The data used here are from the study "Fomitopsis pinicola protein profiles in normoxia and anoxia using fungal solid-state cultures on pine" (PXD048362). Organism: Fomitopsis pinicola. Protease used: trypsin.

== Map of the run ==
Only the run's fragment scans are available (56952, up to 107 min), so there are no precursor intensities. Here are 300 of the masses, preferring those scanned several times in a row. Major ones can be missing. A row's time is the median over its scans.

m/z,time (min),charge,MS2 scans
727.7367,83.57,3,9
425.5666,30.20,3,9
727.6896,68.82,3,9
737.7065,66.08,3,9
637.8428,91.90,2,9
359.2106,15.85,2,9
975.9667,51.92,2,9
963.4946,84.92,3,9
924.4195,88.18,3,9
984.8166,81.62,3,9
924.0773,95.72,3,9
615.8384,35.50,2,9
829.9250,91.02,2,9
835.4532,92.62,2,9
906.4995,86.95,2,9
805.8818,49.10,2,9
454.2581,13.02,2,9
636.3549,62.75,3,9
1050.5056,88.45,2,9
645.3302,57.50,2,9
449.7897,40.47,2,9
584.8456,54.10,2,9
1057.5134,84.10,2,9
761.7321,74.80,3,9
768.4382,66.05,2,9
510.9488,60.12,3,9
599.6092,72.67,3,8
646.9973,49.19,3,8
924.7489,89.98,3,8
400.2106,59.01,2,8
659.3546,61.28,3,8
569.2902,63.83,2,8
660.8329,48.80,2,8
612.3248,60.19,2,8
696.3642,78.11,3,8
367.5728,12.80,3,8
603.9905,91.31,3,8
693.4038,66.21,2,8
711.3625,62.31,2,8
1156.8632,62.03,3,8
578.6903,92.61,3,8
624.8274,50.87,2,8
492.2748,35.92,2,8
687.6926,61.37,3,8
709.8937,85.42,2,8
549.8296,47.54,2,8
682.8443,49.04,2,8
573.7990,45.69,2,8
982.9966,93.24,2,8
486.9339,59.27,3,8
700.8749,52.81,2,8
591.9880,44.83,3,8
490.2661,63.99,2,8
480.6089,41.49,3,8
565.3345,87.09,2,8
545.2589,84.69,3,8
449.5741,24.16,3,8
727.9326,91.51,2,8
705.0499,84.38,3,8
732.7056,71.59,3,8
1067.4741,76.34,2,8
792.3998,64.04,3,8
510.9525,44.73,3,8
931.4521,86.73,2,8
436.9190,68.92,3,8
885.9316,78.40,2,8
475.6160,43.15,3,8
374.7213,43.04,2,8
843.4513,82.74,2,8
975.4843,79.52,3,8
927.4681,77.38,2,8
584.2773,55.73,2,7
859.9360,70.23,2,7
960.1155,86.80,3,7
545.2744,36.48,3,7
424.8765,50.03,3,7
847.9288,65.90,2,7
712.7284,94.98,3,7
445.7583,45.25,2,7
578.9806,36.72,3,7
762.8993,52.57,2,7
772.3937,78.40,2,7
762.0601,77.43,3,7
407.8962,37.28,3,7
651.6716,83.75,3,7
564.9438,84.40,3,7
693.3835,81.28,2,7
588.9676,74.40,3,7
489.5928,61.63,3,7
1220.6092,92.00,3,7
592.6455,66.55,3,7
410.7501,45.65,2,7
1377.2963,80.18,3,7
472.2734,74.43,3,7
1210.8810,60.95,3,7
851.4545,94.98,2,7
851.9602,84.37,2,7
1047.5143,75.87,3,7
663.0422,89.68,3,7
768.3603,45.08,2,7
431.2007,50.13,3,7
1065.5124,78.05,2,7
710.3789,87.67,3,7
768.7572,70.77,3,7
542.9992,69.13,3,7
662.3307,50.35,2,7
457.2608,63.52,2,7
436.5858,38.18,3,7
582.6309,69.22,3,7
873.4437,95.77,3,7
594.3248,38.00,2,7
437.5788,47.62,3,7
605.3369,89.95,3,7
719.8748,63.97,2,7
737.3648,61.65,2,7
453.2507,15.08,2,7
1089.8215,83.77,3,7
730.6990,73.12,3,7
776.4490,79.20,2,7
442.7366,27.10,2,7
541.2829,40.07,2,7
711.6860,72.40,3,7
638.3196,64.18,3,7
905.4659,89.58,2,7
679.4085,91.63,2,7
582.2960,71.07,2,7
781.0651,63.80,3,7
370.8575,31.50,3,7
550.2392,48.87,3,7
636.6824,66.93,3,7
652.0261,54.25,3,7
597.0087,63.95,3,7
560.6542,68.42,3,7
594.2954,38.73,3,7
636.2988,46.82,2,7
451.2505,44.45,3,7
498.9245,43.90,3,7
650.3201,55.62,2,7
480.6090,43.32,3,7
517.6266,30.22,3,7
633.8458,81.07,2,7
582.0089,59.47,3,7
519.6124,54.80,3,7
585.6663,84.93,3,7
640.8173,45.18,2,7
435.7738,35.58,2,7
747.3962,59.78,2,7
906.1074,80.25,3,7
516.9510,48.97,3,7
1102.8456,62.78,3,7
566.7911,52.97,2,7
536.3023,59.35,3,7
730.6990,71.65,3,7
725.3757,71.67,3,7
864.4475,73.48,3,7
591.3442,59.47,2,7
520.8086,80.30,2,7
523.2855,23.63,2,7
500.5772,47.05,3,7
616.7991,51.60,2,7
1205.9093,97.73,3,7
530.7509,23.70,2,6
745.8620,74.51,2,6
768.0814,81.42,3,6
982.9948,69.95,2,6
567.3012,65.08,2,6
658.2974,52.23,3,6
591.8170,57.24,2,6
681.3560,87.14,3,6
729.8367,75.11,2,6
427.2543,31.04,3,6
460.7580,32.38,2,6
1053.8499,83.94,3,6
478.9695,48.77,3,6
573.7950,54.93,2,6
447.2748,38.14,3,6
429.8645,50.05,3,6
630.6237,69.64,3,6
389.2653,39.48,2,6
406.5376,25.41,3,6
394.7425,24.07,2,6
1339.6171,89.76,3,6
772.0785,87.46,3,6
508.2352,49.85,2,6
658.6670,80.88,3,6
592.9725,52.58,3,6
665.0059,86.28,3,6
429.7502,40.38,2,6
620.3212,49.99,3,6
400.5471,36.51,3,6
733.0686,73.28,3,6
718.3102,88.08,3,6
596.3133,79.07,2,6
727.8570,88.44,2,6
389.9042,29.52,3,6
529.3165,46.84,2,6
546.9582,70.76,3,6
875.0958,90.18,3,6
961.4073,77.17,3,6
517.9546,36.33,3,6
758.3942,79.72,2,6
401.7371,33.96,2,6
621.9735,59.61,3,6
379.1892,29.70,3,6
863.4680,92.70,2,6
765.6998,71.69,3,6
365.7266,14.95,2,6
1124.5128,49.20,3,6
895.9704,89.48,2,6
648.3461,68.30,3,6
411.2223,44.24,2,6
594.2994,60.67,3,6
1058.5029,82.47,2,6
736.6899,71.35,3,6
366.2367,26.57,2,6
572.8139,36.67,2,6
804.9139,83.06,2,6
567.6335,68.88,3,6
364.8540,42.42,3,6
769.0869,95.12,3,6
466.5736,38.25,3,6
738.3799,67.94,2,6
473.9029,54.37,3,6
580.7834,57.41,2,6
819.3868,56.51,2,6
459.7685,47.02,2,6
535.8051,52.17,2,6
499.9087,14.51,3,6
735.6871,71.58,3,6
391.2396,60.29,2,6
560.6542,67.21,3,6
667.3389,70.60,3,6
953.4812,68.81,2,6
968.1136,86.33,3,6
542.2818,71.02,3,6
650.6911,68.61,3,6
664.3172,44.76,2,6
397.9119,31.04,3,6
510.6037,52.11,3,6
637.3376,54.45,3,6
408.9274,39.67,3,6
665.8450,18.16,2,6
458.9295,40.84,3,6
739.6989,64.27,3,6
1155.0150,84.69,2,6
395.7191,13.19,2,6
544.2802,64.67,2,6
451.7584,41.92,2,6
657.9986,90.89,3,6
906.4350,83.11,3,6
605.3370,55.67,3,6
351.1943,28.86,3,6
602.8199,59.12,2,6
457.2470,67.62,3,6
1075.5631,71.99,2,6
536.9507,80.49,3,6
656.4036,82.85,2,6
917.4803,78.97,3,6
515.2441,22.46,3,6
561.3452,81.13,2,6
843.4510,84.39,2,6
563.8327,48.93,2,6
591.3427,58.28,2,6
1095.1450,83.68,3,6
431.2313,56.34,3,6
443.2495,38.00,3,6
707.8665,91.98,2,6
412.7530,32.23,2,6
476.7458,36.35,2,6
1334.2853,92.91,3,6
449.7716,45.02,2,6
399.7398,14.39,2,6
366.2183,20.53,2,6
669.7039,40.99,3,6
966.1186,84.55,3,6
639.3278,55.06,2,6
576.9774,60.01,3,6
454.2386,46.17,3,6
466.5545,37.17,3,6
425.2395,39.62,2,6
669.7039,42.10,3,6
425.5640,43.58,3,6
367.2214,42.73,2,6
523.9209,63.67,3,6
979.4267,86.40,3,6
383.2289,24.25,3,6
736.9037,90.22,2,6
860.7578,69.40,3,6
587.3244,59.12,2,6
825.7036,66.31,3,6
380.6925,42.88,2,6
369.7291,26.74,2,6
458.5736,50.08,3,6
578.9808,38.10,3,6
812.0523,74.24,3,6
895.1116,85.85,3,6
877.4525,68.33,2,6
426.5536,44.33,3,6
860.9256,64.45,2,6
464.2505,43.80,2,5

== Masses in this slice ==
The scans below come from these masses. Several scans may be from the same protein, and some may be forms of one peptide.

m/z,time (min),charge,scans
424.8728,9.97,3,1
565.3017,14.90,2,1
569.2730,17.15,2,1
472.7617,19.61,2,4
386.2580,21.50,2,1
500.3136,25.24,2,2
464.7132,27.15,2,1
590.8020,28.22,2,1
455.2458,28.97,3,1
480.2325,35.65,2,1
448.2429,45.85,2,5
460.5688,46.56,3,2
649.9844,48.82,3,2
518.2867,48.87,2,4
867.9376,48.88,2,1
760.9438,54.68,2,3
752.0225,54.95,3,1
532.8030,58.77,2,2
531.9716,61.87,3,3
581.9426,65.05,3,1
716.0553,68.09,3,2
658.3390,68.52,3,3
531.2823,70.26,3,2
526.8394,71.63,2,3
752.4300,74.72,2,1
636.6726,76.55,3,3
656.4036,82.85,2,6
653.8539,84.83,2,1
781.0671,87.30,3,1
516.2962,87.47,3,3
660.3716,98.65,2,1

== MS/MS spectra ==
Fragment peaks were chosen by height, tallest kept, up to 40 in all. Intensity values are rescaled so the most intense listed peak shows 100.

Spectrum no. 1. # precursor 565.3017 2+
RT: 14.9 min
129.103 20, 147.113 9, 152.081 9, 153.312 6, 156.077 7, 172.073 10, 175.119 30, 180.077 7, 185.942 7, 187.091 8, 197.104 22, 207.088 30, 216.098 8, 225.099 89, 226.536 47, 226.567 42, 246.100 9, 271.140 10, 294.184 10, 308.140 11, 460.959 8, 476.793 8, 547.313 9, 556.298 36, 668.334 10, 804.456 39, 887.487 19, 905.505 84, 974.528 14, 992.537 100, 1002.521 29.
Fragment matches:
175.119 → y1 +R
804.456 → y8
905.505 → y9 +T
992.537 → y10 +S
225.099 → b2 +HS
887.487 → y9-H2O
974.528 → y10-H2O
207.088 → b2-H2O
197.104 → a2
556.298 → precursor-H2O++
Candidates, best first:
#1 HSTGTVSITAR (confidence 99%)
From: GOLD domain-containing protein (FOMPIDRAFT_1153922, S8EV47, Fomitopsis schrenkii)

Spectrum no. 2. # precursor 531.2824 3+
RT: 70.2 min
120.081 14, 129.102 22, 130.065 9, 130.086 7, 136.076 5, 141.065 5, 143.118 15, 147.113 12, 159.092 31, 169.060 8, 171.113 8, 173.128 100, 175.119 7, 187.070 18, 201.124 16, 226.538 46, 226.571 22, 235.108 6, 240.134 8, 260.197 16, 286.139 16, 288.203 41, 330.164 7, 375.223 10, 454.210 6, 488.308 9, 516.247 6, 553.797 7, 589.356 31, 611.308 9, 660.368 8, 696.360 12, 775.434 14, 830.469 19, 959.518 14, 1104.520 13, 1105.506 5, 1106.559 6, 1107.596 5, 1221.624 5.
Fragment matches:
175.119 → y1 +R
288.203 → y2 +L
660.368 → y5 +KED
830.469 → y7 +GL
959.518 → y8 +E
553.797 → y9++ +F
1221.624 → y10 +D
611.308 → y10++
696.360 → y12++ +GL
201.124 → b2 +TV
240.134 → b3-H2O
173.128 → a2
143.118 → internal GL-CO
171.113 → internal GL
120.081 → immonium F
Candidates, best first:
#1 TVGLDFEGLKEDLR (confidence 99%)
From: Aspartate aminotransferase (FOMPIDRAFT_1021952, S8ELT9, Fomitopsis schrenkii)
Likely also present: EGVWTIDLK (2+), giving y1 147.113, b2 187.070, y2 260.197, b3 286.139, y3 375.223, y4 488.308, y5 589.356, y6 775.434

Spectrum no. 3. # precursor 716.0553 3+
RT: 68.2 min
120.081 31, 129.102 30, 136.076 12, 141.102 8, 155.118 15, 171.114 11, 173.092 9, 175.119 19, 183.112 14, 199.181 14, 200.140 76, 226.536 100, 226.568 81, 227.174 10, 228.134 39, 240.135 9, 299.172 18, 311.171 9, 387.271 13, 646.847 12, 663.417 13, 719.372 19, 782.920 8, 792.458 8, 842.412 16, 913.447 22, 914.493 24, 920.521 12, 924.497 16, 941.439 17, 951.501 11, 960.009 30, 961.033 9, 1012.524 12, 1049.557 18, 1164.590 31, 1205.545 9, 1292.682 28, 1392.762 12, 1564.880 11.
Fragment matches:
175.119 → y1 +R
387.271 → y3 +VI
663.417 → y5 +YI
792.458 → y6 +E
920.521 → y7 +Q
1049.557 → y8 +E
1164.590 → y9 +D
1292.682 → y10 +K
646.847 → y10++
924.497 → y16++
960.009 → y17++ +A
228.134 → b2 +NL
299.172 → b3 +A
951.501 → y17-NH3++
200.140 → a2
171.114 → internal GL
173.092 → internal TA
136.076 → immonium Y
Candidates, best first:
#1 NLANGLTAVKDEQEYIVIR (confidence 99%)
From: GOLD domain-containing protein (FOMPIDRAFT_1153922, S8EV47, Fomitopsis schrenkii)

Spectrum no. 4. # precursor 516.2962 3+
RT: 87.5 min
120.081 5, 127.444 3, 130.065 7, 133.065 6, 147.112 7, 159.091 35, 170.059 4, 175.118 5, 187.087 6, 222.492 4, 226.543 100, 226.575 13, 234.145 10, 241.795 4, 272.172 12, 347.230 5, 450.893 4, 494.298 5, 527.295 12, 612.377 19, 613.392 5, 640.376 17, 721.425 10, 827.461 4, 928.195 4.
Fragment matches:
147.112 → y1 +K
234.145 → y2 +S
347.230 → y3 +L
494.298 → y4 +F
721.425 → y6 +NL
527.295 → b5
640.376 → b6 +L
120.081 → immonium F
159.091 → immonium W
Candidates, best first:
#1 ARELGLWNLFLSK (confidence 99%)
From: Acyl-CoA dehydrogenase NM domain-like protein (FOMPIDRAFT_1022729, S8FX83, Fomitopsis schrenkii)

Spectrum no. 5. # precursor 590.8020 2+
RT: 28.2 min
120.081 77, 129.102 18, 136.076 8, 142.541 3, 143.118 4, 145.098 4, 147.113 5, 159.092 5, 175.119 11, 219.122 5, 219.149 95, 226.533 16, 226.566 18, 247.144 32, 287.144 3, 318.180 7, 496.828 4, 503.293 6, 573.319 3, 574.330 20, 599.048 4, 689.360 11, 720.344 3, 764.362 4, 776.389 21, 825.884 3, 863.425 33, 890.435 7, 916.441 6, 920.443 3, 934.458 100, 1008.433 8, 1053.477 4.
Fragment matches:
175.119 → y1 +R
503.293 → y4 +TNI
574.330 → y5 +A
689.360 → y6 +D
776.389 → y7 +S
863.425 → y8 +S
934.458 → y9 +A
247.144 → b2 +FV
318.180 → b3 +A
916.441 → y9-H2O
219.149 → a2
120.081 → immonium F
Candidates, best first:
#1 FVASSDATNIR (confidence 99%)
From: Acyl-CoA dehydrogenase NM domain-like protein (FOMPIDRAFT_1022729, S8FX83, Fomitopsis schrenkii)

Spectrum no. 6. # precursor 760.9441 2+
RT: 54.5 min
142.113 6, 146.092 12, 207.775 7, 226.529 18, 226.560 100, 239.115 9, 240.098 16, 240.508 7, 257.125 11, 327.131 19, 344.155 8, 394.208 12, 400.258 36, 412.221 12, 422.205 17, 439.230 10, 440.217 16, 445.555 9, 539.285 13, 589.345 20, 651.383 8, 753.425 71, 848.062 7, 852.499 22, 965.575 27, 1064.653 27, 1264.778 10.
Fragment matches:
400.258 → y4
753.425 → y8
852.499 → y9 +V
965.575 → y10 +I
1064.653 → y11 +V
1264.778 → y13 +SI
257.125 → b2 +QQ
344.155 → b3 +S
239.115 → b2-H2O
240.098 → b2-NH3
327.131 → b3-NH3
439.230 → b4-H2O
440.217 → b4-NH3
539.285 → b5-NH3
651.383 → b6-H2O
Candidates, best first:
#1 QQSIVIVPANAPGVK (confidence 99%)
From: Acyl-CoA dehydrogenase NM domain-like protein (FOMPIDRAFT_1022729, S8FX83, Fomitopsis schrenkii)

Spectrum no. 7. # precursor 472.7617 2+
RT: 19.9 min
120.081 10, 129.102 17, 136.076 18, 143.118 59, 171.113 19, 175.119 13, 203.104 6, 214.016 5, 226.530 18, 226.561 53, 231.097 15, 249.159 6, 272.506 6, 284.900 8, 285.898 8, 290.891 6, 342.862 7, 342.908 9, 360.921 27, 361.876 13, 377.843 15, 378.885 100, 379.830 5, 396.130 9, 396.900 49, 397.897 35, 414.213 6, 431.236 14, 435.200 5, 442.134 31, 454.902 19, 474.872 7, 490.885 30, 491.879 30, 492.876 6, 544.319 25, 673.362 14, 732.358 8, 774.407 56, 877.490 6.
Fragment matches:
175.119 → y1 +R
431.236 → y4 +NAA
544.319 → y5 +L
673.362 → y6 +E
774.407 → y7 +T
171.113 → b2 +AV
414.213 → y4-NH3
143.118 → a2
Candidates, best first:
#1 AVTELNAAR (confidence 99%)
From: Nuclear pore protein (FOMPIDRAFT_1051823, S8E3S0, Fomitopsis schrenkii)

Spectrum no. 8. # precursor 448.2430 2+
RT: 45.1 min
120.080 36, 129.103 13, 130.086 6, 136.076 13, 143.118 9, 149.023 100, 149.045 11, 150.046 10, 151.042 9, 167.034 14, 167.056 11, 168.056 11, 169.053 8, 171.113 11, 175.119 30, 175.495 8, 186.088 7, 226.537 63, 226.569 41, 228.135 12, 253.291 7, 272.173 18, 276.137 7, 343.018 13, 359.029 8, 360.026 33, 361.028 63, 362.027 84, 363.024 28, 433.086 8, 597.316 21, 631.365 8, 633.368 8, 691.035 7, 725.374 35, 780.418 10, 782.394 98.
Fragment matches:
175.119 → y1 +R
597.316 → y4 +FFQ
725.374 → y6 +GA
782.394 → y7 +G
171.113 → b2 +IG
228.135 → b3 +G
143.118 → a2
186.088 → internal GGA
276.137 → internal GAF
120.080 → immonium F
Candidates, best first:
#1 IGGAFFQR (confidence 98%)
From: Aspartate aminotransferase (FOMPIDRAFT_1021952, S8ELT9, Fomitopsis schrenkii)

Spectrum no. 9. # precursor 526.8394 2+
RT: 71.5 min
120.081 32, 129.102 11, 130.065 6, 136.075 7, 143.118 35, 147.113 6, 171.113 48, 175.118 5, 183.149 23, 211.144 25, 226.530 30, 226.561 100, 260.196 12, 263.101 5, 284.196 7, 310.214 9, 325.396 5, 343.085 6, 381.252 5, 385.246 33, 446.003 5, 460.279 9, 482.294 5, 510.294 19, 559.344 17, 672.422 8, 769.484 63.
Fragment matches:
147.113 → y1 +K
260.196 → y2 +L
460.279 → y4 +AE
559.344 → y5 +V
672.422 → y6 +I
769.484 → y7 +P
385.246 → y7++
171.113 → b2 +AV
284.196 → b3 +I
381.252 → b4 +P
129.102 → y1-H2O
143.118 → a2
183.149 → internal IP-CO
211.144 → internal IP
310.214 → internal VIP
510.294 → internal PIVAE
Candidates, best first:
#1 AVIPIVAELK (confidence 99%)
From: Acyl-CoA dehydrogenase NM domain-like protein (FOMPIDRAFT_1022729, S8FX83, Fomitopsis schrenkii)

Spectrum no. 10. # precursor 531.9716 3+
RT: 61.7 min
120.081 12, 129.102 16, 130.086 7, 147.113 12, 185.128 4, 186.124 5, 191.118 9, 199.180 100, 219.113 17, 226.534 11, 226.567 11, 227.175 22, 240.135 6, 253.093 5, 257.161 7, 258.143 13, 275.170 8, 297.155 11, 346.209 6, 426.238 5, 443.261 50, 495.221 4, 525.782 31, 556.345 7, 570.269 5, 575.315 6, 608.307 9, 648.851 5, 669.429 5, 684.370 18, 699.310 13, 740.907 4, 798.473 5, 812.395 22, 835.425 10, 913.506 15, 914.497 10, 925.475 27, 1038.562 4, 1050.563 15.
Fragment matches:
147.113 → y1 +K
275.170 → y2 +Q
346.209 → y3 +A
443.261 → y4 +P
556.345 → y5 +L
669.429 → y6 +I
798.473 → y7 +E
913.506 → y8 +D
1050.563 → y9 +H
525.782 → y9++
575.315 → y10++ +V
648.851 → y11++ +F
684.370 → y12++ +A
740.907 → y13++ +I
227.175 → b2 +LI
925.475 → b8
1038.562 → b9 +I
129.102 → y1-H2O
130.086 → y1-NH3
257.161 → y2-H2O
258.143 → y2-NH3
426.238 → y4-NH3
199.180 → a2
185.128 → internal IA
191.118 → internal AF-CO
219.113 → internal AF
253.093 → internal HD
297.155 → internal PAQ
495.221 → internal HDEI
120.081 → immonium F
Candidates, best first:
#1 LIAFVHDEILPAQK (confidence 99%)
From: Acyl-CoA dehydrogenase NM domain-like protein (FOMPIDRAFT_1022729, S8FX83, Fomitopsis schrenkii)

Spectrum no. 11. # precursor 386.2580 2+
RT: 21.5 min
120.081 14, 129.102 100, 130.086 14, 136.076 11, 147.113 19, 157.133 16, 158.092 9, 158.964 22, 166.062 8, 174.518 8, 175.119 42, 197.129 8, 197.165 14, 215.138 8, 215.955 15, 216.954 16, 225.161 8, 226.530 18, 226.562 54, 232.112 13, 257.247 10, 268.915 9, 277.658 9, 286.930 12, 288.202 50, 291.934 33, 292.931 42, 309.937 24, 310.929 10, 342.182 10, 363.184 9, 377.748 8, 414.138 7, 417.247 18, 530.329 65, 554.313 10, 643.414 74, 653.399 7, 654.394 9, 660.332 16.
Fragment matches: none
Candidates, best first: no peptide assigned

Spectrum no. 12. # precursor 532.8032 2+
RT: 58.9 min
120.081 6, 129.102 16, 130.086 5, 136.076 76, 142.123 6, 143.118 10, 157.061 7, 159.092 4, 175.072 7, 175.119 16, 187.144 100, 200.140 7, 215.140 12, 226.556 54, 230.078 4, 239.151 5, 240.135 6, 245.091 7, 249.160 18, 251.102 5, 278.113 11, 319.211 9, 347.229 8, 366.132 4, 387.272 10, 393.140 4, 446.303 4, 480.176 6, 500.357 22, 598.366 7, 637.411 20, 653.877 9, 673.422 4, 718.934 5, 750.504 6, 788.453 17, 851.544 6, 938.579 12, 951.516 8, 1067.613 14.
Fragment matches:
347.229 → y3 +SLK
446.303 → y4 +V
673.422 → y6 +NL
788.453 → y7 +D
951.516 → y8 +Y
129.102 → y1-H2O
130.086 → y1-NH3
215.140 → y4-NH3++
249.160 → a2
393.140 → internal YDN
136.076 → immonium Y
Candidates, best first:
#1 LYDNLVSLK (confidence 99%)
From: Aspartate aminotransferase (FOMPIDRAFT_1021952, S8ELT9, Fomitopsis schrenkii)

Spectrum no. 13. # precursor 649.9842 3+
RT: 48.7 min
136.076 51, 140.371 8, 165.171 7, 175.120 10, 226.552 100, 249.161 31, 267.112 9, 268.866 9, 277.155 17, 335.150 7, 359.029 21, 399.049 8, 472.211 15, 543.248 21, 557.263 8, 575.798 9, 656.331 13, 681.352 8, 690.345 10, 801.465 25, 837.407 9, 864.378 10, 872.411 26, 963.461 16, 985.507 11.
Fragment matches:
175.120 → y1 +R
335.150 → y2 +C(+57.02)
472.211 → y3 +H
543.248 → y4 +A
656.331 → y5 +L
872.411 → y7 +SE
985.507 → y8 +I
690.345 → y12++
277.155 → b2 +YL
864.378 → b7
963.461 → b8 +V
681.352 → y12-H2O++
249.161 → a2
267.112 → internal EH
136.076 → immonium Y
Candidates, best first:
#1 YLYEHGTVISELAHC(+57.02)R (confidence 99%)
From: Acyl-CoA dehydrogenase NM domain-like protein (FOMPIDRAFT_1022729, S8FX83, Fomitopsis schrenkii)

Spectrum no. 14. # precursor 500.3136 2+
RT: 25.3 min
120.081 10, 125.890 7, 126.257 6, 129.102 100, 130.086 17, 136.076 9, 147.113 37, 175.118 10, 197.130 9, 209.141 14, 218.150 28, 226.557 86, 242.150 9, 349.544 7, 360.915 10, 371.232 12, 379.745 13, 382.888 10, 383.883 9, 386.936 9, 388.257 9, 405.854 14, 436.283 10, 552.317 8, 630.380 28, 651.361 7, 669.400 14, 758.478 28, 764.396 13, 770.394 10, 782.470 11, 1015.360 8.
Fragment matches:
147.113 → y1 +K
218.150 → y2 +A
388.257 → y4 +GI
630.380 → y6 +EI
758.478 → y7 +K
379.745 → y7++
436.283 → y8++ +L
242.150 → b3 +GAL
669.400 → b7
782.470 → b8 +I
129.102 → y1-H2O
130.086 → y1-NH3
371.232 → y4-NH3
Candidates, best first:
#1 GALKEIGIAK (confidence 99%)
From: Acyl-CoA dehydrogenase NM domain-like protein (FOMPIDRAFT_1022729, S8FX83, Fomitopsis schrenkii)

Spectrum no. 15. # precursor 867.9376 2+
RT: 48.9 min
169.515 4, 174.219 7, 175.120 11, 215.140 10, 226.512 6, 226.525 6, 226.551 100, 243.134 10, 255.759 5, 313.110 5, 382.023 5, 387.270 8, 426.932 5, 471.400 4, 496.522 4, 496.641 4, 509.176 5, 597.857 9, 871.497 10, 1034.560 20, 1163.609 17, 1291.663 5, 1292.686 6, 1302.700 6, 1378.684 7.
Fragment matches:
175.120 → y1 +R
387.270 → y3 +LV
871.497 → y7
1034.560 → y8 +Y
1163.609 → y9 +E
1291.663 → y10 +Q
1378.684 → y11 +S
243.134 → b2 +LE
215.140 → a2
Candidates, best first:
#1 LENSQEYNEQILVR (confidence 99%)
From: Nuclear pore protein (FOMPIDRAFT_1051823, S8E3S0, Fomitopsis schrenkii)

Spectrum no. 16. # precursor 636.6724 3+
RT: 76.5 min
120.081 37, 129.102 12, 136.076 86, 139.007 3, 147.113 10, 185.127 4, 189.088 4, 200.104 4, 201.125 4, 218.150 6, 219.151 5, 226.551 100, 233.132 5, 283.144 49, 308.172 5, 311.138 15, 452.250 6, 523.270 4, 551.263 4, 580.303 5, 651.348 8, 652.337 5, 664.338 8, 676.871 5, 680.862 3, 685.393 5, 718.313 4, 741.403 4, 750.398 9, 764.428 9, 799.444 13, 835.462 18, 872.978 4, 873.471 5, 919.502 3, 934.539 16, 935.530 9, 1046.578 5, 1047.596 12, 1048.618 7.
Fragment matches:
147.113 → y1 +K
218.150 → y2 +A
452.250 → y4 +SF
580.303 → y5 +Q
651.348 → y6 +A
764.428 → y7 +L
835.462 → y8 +A
934.539 → y9 +V
685.393 → y13++
799.444 → y15++ +VE
872.978 → y16++ +F
311.138 → b2 +YF
129.102 → y1-H2O
201.125 → y2-NH3
676.871 → y13-NH3++
741.403 → y14-NH3++
283.144 → a2
185.127 → internal AL
200.104 → internal AQ
308.172 → internal GHL
120.081 → immonium F
136.076 → immonium Y
Candidates, best first:
#1 YFVEQGHLVALAQSFAK (confidence 99%)
From: Aspartate aminotransferase (FOMPIDRAFT_1021952, S8ELT9, Fomitopsis schrenkii)

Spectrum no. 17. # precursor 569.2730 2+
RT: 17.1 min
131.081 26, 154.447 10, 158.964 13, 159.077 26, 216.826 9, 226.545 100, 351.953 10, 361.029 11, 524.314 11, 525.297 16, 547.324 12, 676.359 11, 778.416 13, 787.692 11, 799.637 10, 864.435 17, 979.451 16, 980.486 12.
Fragment matches:
547.324 → y5
676.359 → y6 +E
864.435 → y8 +ST
979.451 → y9 +D
159.077 → b2 +SA
131.081 → a2
Candidates, best first:
#1 SADSTETLSAR (confidence 90%)
From: Uncharacterized protein (FOMPIDRAFT_1162029, S8FS82, Fomitopsis schrenkii)

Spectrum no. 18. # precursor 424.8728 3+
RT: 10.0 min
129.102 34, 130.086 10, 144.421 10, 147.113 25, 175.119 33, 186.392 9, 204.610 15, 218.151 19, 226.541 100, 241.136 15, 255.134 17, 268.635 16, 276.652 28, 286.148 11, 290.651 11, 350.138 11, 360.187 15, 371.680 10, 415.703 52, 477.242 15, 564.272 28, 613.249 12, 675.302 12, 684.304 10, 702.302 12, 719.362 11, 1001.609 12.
Fragment matches:
175.119 → y1 +R
477.242 → y4 +TNS
564.272 → y5 +S
204.610 → b3++ +HRN
255.134 → b4++ +T
290.651 → b5++ +A
675.302 → y6-H2O
Candidates, best first:
#1 HRNTAESTNSR (confidence 99%)
From: GOLD domain-containing protein (FOMPIDRAFT_1153922, S8EV47, Fomitopsis schrenkii)

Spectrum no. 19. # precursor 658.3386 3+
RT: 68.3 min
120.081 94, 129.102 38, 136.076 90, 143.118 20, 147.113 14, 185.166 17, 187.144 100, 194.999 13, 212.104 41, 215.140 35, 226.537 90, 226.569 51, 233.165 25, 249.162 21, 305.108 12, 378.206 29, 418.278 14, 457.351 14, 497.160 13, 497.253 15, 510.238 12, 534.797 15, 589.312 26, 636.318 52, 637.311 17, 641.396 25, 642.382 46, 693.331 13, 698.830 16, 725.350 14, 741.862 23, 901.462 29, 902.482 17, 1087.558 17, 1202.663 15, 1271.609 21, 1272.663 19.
Fragment matches:
901.462 → y8
1087.558 → y9 +W
1271.609 → y11 +PS
636.318 → y11++
693.331 → y12++ +N
741.862 → y13++ +P
215.140 → b2 +TI
378.206 → b3 +Y
187.144 → a2
212.104 → internal PN
120.081 → immonium F
136.076 → immonium Y
Candidates, best first:
#1 TIYIPNPSWGNHTAVFR (confidence 90%)
From: Aspartate aminotransferase (FOMPIDRAFT_1021952, S8ELT9, Fomitopsis schrenkii)

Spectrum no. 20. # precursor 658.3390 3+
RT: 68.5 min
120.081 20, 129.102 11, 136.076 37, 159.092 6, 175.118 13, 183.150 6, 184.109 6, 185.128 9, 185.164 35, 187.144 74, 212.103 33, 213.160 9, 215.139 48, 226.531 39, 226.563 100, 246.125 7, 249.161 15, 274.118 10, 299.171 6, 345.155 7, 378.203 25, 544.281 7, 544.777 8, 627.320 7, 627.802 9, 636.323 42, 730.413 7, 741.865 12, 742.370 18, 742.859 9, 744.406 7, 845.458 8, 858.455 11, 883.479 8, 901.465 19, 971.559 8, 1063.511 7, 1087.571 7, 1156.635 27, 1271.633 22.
Same precursor as scan 19 and at about the same time. Shared peaks include scan 19's b2, b3, y8, y11, y11++ and y13++.
Fragment matches:
175.118 → y1 +R
901.465 → y8
544.281 → y9++ +W
1271.633 → y11 +PS
636.323 → y11++
741.865 → y13++ +PN
215.139 → b2 +TI
378.203 → b3 +Y
627.320 → y11-H2O++
627.802 → y11-NH3++
187.144 → a2
184.109 → internal PN-CO
212.103 → internal PN
246.125 → internal SW-CO
274.118 → internal SW
120.081 → immonium F
136.076 → immonium Y
159.092 → immonium W
742.370 → y13++ 13C
Candidates, best first:
#1 TIYIPNPSWGNHTAVFR (confidence 99%)
From: Aspartate aminotransferase (FOMPIDRAFT_1021952, S8ELT9, Fomitopsis schrenkii)

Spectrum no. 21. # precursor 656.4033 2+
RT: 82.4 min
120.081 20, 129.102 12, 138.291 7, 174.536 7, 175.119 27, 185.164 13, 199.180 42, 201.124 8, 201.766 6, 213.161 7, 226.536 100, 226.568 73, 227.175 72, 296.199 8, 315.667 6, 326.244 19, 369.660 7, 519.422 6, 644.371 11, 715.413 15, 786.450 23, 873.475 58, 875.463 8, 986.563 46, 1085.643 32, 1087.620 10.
Fragment matches:
175.119 → y1 +R
644.371 → y5
715.413 → y6 +A
786.450 → y7 +A
873.475 → y8 +S
986.563 → y9 +L
1085.643 → y10 +V
227.175 → b2 +LL
326.244 → b3 +V
199.180 → a2
185.164 → internal LV-CO
201.124 → internal LS
213.161 → internal LV
Candidates, best first:
#1 LLVLSAALQIDR (confidence 99%)
From: Acyl-CoA dehydrogenase NM domain-like protein (FOMPIDRAFT_1022729, S8FX83, Fomitopsis schrenkii)

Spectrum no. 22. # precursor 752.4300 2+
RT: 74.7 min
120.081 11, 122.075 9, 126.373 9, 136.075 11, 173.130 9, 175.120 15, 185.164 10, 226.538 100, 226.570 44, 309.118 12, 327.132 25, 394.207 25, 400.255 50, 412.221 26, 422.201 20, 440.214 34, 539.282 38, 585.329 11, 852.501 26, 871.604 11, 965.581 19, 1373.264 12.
Relative to scan 6, the neutral mass is about 17.03 Da lighter. Shared peaks include scan 6's y4, y9 and y10. Shifted by that mass: that scan's b3 to 327.132.
Fragment matches:
400.255 → y4
585.329 → y6 +NA
852.501 → y9 +VPA
965.581 → y10 +I
327.132 → b3 +(-17.03)-QQS
440.214 → b4 +I
539.282 → b5 +V
309.118 → b3-H2O
422.201 → b4-H2O
412.221 → a4
Candidates, best first:
#1 (-17.03)-QQSIVIVPANAPGVK (confidence 90%)
From: Acyl-CoA dehydrogenase NM domain-like protein (FOMPIDRAFT_1022729, S8FX83, Fomitopsis schrenkii)

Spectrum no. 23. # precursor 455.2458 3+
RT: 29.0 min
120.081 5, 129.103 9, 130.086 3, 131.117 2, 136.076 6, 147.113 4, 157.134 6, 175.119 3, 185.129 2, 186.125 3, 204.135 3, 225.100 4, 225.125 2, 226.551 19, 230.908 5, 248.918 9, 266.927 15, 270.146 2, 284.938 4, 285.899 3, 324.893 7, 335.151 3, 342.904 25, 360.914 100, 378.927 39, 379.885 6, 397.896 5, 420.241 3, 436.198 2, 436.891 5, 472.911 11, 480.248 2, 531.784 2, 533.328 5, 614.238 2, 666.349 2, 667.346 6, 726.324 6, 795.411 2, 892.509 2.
Fragment matches:
147.113 → y1 +K
420.241 → y4 +SSV
533.328 → y5 +L
892.509 → y8 +PYV
397.896 → y11+++ +NGK
129.103 → y1-H2O
130.086 → y1-NH3
136.076 → immonium Y
Candidates, best first:
#1 DGNGKPYVLSSVK (confidence 85%)
From: Aspartate aminotransferase (FOMPIDRAFT_1021952, S8ELT9, Fomitopsis schrenkii)

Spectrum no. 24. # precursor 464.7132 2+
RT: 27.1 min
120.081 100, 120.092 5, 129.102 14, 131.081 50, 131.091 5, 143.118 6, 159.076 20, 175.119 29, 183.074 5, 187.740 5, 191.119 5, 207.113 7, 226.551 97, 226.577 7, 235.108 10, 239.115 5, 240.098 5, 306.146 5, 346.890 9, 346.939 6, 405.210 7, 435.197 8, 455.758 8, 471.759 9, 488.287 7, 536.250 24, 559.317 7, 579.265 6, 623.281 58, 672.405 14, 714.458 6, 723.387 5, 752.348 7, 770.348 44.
Fragment matches:
175.119 → y1 +R
405.210 → y3 +TE
536.250 → y4 +M
623.281 → y5 +S
770.348 → y6 +F
159.076 → b2 +SA
306.146 → b3 +F
752.348 → y6-H2O
131.081 → a2
207.113 → internal FS-CO
235.108 → internal FS
120.081 → immonium F
Candidates, best first:
#1 SAFSMTER (confidence 99%)
From: Acyl-CoA dehydrogenase NM domain-like protein (FOMPIDRAFT_1022729, S8FX83, Fomitopsis schrenkii)

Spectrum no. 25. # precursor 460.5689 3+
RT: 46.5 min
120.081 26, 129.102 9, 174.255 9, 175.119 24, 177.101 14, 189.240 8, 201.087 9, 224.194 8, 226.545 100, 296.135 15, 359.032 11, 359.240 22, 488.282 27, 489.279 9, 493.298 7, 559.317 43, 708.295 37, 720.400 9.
Fragment matches:
175.119 → y1 +R
359.240 → y3 +AL
488.282 → y4 +E
559.317 → y5 +A
296.135 → b3 +TGH
708.295 → b7
201.087 → internal AE
Candidates, best first:
#1 TGHPEDALAEALR (confidence 99%)
From: Nuclear pore protein (FOMPIDRAFT_1051823, S8E3S0, Fomitopsis schrenkii)

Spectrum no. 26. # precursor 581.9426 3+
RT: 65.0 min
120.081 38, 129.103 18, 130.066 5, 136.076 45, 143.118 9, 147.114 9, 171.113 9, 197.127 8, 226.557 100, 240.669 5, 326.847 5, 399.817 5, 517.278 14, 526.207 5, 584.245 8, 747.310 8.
Fragment matches:
147.114 → y1 +K
517.278 → y4 +PWS
584.245 → b6
747.310 → b7 +Y
129.103 → y1-H2O
143.118 → internal GL-CO
171.113 → internal GL
120.081 → immonium F
136.076 → immonium Y
Candidates, best first:
#1 SSHSNAYFYGLPWSK (confidence 90%)
From: CAAX prenyl protease (FOMPIDRAFT_1150347, S8FEW6, Fomitopsis schrenkii)

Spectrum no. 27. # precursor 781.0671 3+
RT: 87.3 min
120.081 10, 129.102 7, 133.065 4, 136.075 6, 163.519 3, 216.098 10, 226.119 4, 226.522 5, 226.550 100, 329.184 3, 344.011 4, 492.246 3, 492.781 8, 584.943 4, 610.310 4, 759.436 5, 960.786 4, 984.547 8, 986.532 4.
Fragment matches:
759.436 → y7
984.547 → y9 +PQ
492.781 → y9++
216.098 → b2 +SQ
329.184 → b3 +I
129.102 → y1-H2O
120.081 → immonium F
Candidates, best first:
#1 SQIGMFSFTGLSTPQTQALAQK (confidence 60%)
From: Aspartate aminotransferase (FOMPIDRAFT_1021952, S8ELT9, Fomitopsis schrenkii), if the peptide is right

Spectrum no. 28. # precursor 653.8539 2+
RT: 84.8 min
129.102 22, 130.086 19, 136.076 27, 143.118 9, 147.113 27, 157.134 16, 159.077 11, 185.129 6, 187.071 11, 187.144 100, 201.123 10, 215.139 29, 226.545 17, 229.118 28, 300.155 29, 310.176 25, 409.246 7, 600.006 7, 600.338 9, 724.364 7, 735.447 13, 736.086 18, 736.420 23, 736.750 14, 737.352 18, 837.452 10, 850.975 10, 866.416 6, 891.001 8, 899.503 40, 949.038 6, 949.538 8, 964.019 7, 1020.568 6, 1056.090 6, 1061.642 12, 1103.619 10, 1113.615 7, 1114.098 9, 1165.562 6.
Fragment matches:
724.364 → y6
837.452 → y7 +L
143.118 → a2
136.076 → immonium Y
Candidates, best first:
#1 GLAEVLLSYGER (confidence 60%)
From: Nuclear pore protein (FOMPIDRAFT_1051823, S8E3S0, Fomitopsis schrenkii), if the peptide is right

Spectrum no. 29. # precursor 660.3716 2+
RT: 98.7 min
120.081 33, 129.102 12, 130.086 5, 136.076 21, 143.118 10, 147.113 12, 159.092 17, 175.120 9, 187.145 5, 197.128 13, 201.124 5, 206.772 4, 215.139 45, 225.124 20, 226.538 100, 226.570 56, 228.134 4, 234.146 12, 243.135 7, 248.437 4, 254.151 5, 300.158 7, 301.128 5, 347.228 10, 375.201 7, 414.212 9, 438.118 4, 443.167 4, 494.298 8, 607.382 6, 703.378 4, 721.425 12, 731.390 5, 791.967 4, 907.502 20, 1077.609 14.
Relative to scan 4, this peptide measures about 227.14 Da lighter. The peaks in common include that scan's y1, y2, y3, y4 and y6. Shifted by that mass: scan 4's b5 to 300.158 (b3 here).
Fragment matches:
147.113 → y1 +K
234.146 → y2 +S
347.228 → y3 +L
494.298 → y4 +F
607.382 → y5 +L
721.425 → y6 +N
907.502 → y7 +W
1077.609 → y9 +GL
243.135 → b2 +EL
300.158 → b3 +G
129.102 → y1-H2O
130.086 → y1-NH3
225.124 → b2-H2O
215.139 → a2
201.124 → internal LS
228.134 → internal NL
301.128 → internal WN
375.201 → internal NLF
414.212 → internal LWN
120.081 → immonium F
159.092 → immonium W
Candidates, best first:
#1 ELGLWNLFLSK (confidence 99%)
From: Acyl-CoA dehydrogenase NM domain-like protein (FOMPIDRAFT_1022729, S8FX83, Fomitopsis schrenkii)

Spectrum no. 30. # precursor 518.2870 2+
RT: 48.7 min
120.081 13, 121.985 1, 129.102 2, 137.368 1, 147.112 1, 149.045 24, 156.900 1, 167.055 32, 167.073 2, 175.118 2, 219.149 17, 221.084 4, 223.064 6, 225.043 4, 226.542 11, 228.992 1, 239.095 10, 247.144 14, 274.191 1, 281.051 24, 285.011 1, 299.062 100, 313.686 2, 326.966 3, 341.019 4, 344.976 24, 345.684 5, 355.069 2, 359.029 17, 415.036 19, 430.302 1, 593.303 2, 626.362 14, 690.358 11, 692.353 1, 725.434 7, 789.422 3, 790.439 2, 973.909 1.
Fragment matches:
175.118 → y1 +R
593.303 → y5
690.358 → y6 +P
345.684 → y6++
789.422 → y7 +V
247.144 → b2 +FV
626.362 → y6-CH4SO
313.686 → y6-CH4SO++
219.149 → a2
120.081 → immonium F
Candidates, best first:
#1 FVVPSM(+15.99)ALR (confidence 99%)
From: Acyl-CoA dehydrogenase NM domain-like protein (FOMPIDRAFT_1022729, S8FX83, Fomitopsis schrenkii)

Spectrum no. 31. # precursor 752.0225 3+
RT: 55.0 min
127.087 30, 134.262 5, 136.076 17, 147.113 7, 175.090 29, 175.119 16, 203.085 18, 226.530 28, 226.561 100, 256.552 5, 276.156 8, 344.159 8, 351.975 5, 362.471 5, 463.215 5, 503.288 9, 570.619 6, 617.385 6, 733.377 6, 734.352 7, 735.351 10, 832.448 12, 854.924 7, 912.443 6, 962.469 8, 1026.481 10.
Fragment matches:
147.113 → y1 +K
276.156 → y2 +E
503.288 → y5 +GGL
832.448 → y8 +TDI
854.924 → y15++
912.443 → y16++ +D
1026.481 → y18++ +EV
203.085 → b2 +AM
175.090 → a2
136.076 → immonium Y
Candidates, best first:
#1 AMEVDERPTETYTDIGGLEK (confidence 90%)
From: 26S proteasome regulatory subunit 6A (FOMPIDRAFT_1021466, S8ELN8, Fomitopsis schrenkii)

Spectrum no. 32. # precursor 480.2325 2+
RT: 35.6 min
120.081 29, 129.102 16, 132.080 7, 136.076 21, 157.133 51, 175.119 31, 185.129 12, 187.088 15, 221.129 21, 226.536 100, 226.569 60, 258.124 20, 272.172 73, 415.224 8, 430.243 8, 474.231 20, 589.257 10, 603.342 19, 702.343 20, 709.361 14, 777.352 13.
Fragment matches:
175.119 → y1 +R
474.231 → y4 +SPD
589.257 → y5 +D
702.343 → y6 +I
258.124 → b2 +AW
Candidates, best first:
#1 AWIDSPDR (confidence 99%)
From: Nuclear pore protein (FOMPIDRAFT_1051823, S8E3S0, Fomitopsis schrenkii)

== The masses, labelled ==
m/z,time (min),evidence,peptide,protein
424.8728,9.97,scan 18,HRNTAESTNSR,GOLD domain-containing protein (S8EV47)
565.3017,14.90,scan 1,HSTGTVSITAR,GOLD domain-containing protein (S8EV47)
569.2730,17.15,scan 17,SADSTETLSAR,Uncharacterized protein (S8FS82)
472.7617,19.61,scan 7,AVTELNAAR,Nuclear pore protein (S8E3S0)
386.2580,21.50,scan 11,no label,-
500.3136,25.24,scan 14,GALKEIGIAK,Acyl-CoA dehydrogenase NM domain-like protein (S8FX83)
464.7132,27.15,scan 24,SAFSMTER,Acyl-CoA dehydrogenase NM domain-like protein (S8FX83)
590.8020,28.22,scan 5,FVASSDATNIR,Acyl-CoA dehydrogenase NM domain-like protein (S8FX83)
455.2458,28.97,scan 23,DGNGKPYVLSSVK,Aspartate aminotransferase (S8ELT9)
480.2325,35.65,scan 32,AWIDSPDR,Nuclear pore protein (S8E3S0)
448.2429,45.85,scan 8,IGGAFFQR,Aspartate aminotransferase (S8ELT9)
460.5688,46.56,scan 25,TGHPEDALAEALR,Nuclear pore protein (S8E3S0)
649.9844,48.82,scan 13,YLYEHGTVISELAHC(+57.02)R,Acyl-CoA dehydrogenase NM domain-like protein (S8FX83)
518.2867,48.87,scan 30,FVVPSM(+15.99)ALR,Acyl-CoA dehydrogenase NM domain-like protein (S8FX83)
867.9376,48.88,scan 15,LENSQEYNEQILVR,Nuclear pore protein (S8E3S0)
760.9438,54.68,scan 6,QQSIVIVPANAPGVK,Acyl-CoA dehydrogenase NM domain-like protein (S8FX83)
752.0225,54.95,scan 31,AMEVDERPTETYTDIGGLEK,26S proteasome regulatory subunit 6A (S8ELN8)
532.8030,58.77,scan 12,LYDNLVSLK,Aspartate aminotransferase (S8ELT9)
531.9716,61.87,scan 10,LIAFVHDEILPAQK,Acyl-CoA dehydrogenase NM domain-like protein (S8FX83)
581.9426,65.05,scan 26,SSHSNAYFYGLPWSK,CAAX prenyl protease (S8FEW6)
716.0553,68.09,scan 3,NLANGLTAVKDEQEYIVIR,GOLD domain-containing protein (S8EV47)
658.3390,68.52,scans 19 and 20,TIYIPNPSWGNHTAVFR,Aspartate aminotransferase (S8ELT9)
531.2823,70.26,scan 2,TVGLDFEGLKEDLR,Aspartate aminotransferase (S8ELT9)
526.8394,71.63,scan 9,AVIPIVAELK,Acyl-CoA dehydrogenase NM domain-like protein (S8FX83)
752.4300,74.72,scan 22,(-17.03)-QQSIVIVPANAPGVK,Acyl-CoA dehydrogenase NM domain-like protein (S8FX83)
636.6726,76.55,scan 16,YFVEQGHLVALAQSFAK,Aspartate aminotransferase (S8ELT9)
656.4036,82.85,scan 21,LLVLSAALQIDR,Acyl-CoA dehydrogenase NM domain-like protein (S8FX83)
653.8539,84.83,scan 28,GLAEVLLSYGER (uncertain),"Nuclear pore protein (S8E3S0), if the peptide is right"
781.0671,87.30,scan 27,SQIGMFSFTGLSTPQTQALAQK (uncertain),"Aspartate aminotransferase (S8ELT9), if the peptide is right"
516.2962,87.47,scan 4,ARELGLWNLFLSK,Acyl-CoA dehydrogenase NM domain-like protein (S8FX83)
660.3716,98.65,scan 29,ELGLWNLFLSK,Acyl-CoA dehydrogenase NM domain-like protein (S8FX83)

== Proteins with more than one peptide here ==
- Scans 1, 3 and 18: 3 peptides of GOLD domain-containing protein (FOMPIDRAFT_1153922, S8EV47, Fomitopsis schrenkii). These scans cover residues 54-64, 110-128 and 132-142 of its 175 residues.
- Scans 2, 8, 12, 16, 19, 20 and 23: 6 peptides of Aspartate aminotransferase (FOMPIDRAFT_1021952, S8ELT9, Fomitopsis schrenkii). These scans cover residues 61-73, 132-139, 146-162, 178-191, 255-271 and 350-358 of its 425 residues. Scan 27 may belong here too.
- Scans 4, 5, 6, 9, 10, 13, 14, 21, 22, 24, 29 and 30: 11 peptides of Acyl-CoA dehydrogenase NM domain-like protein (FOMPIDRAFT_1022729, S8FX83, Fomitopsis schrenkii). These scans cover residues 33-46, 62-71, 74-86, 155-173, 219-233, 317-332, 340-351 and 356-374 of its 453 residues.
- Scans 7, 15, 25 and 32: 4 peptides of Nuclear pore protein (FOMPIDRAFT_1051823, S8E3S0, Fomitopsis schrenkii). These scans cover residues 189-197, 357-369, 387-394 and 648-661 of its 865 residues. Scan 28 may belong here too.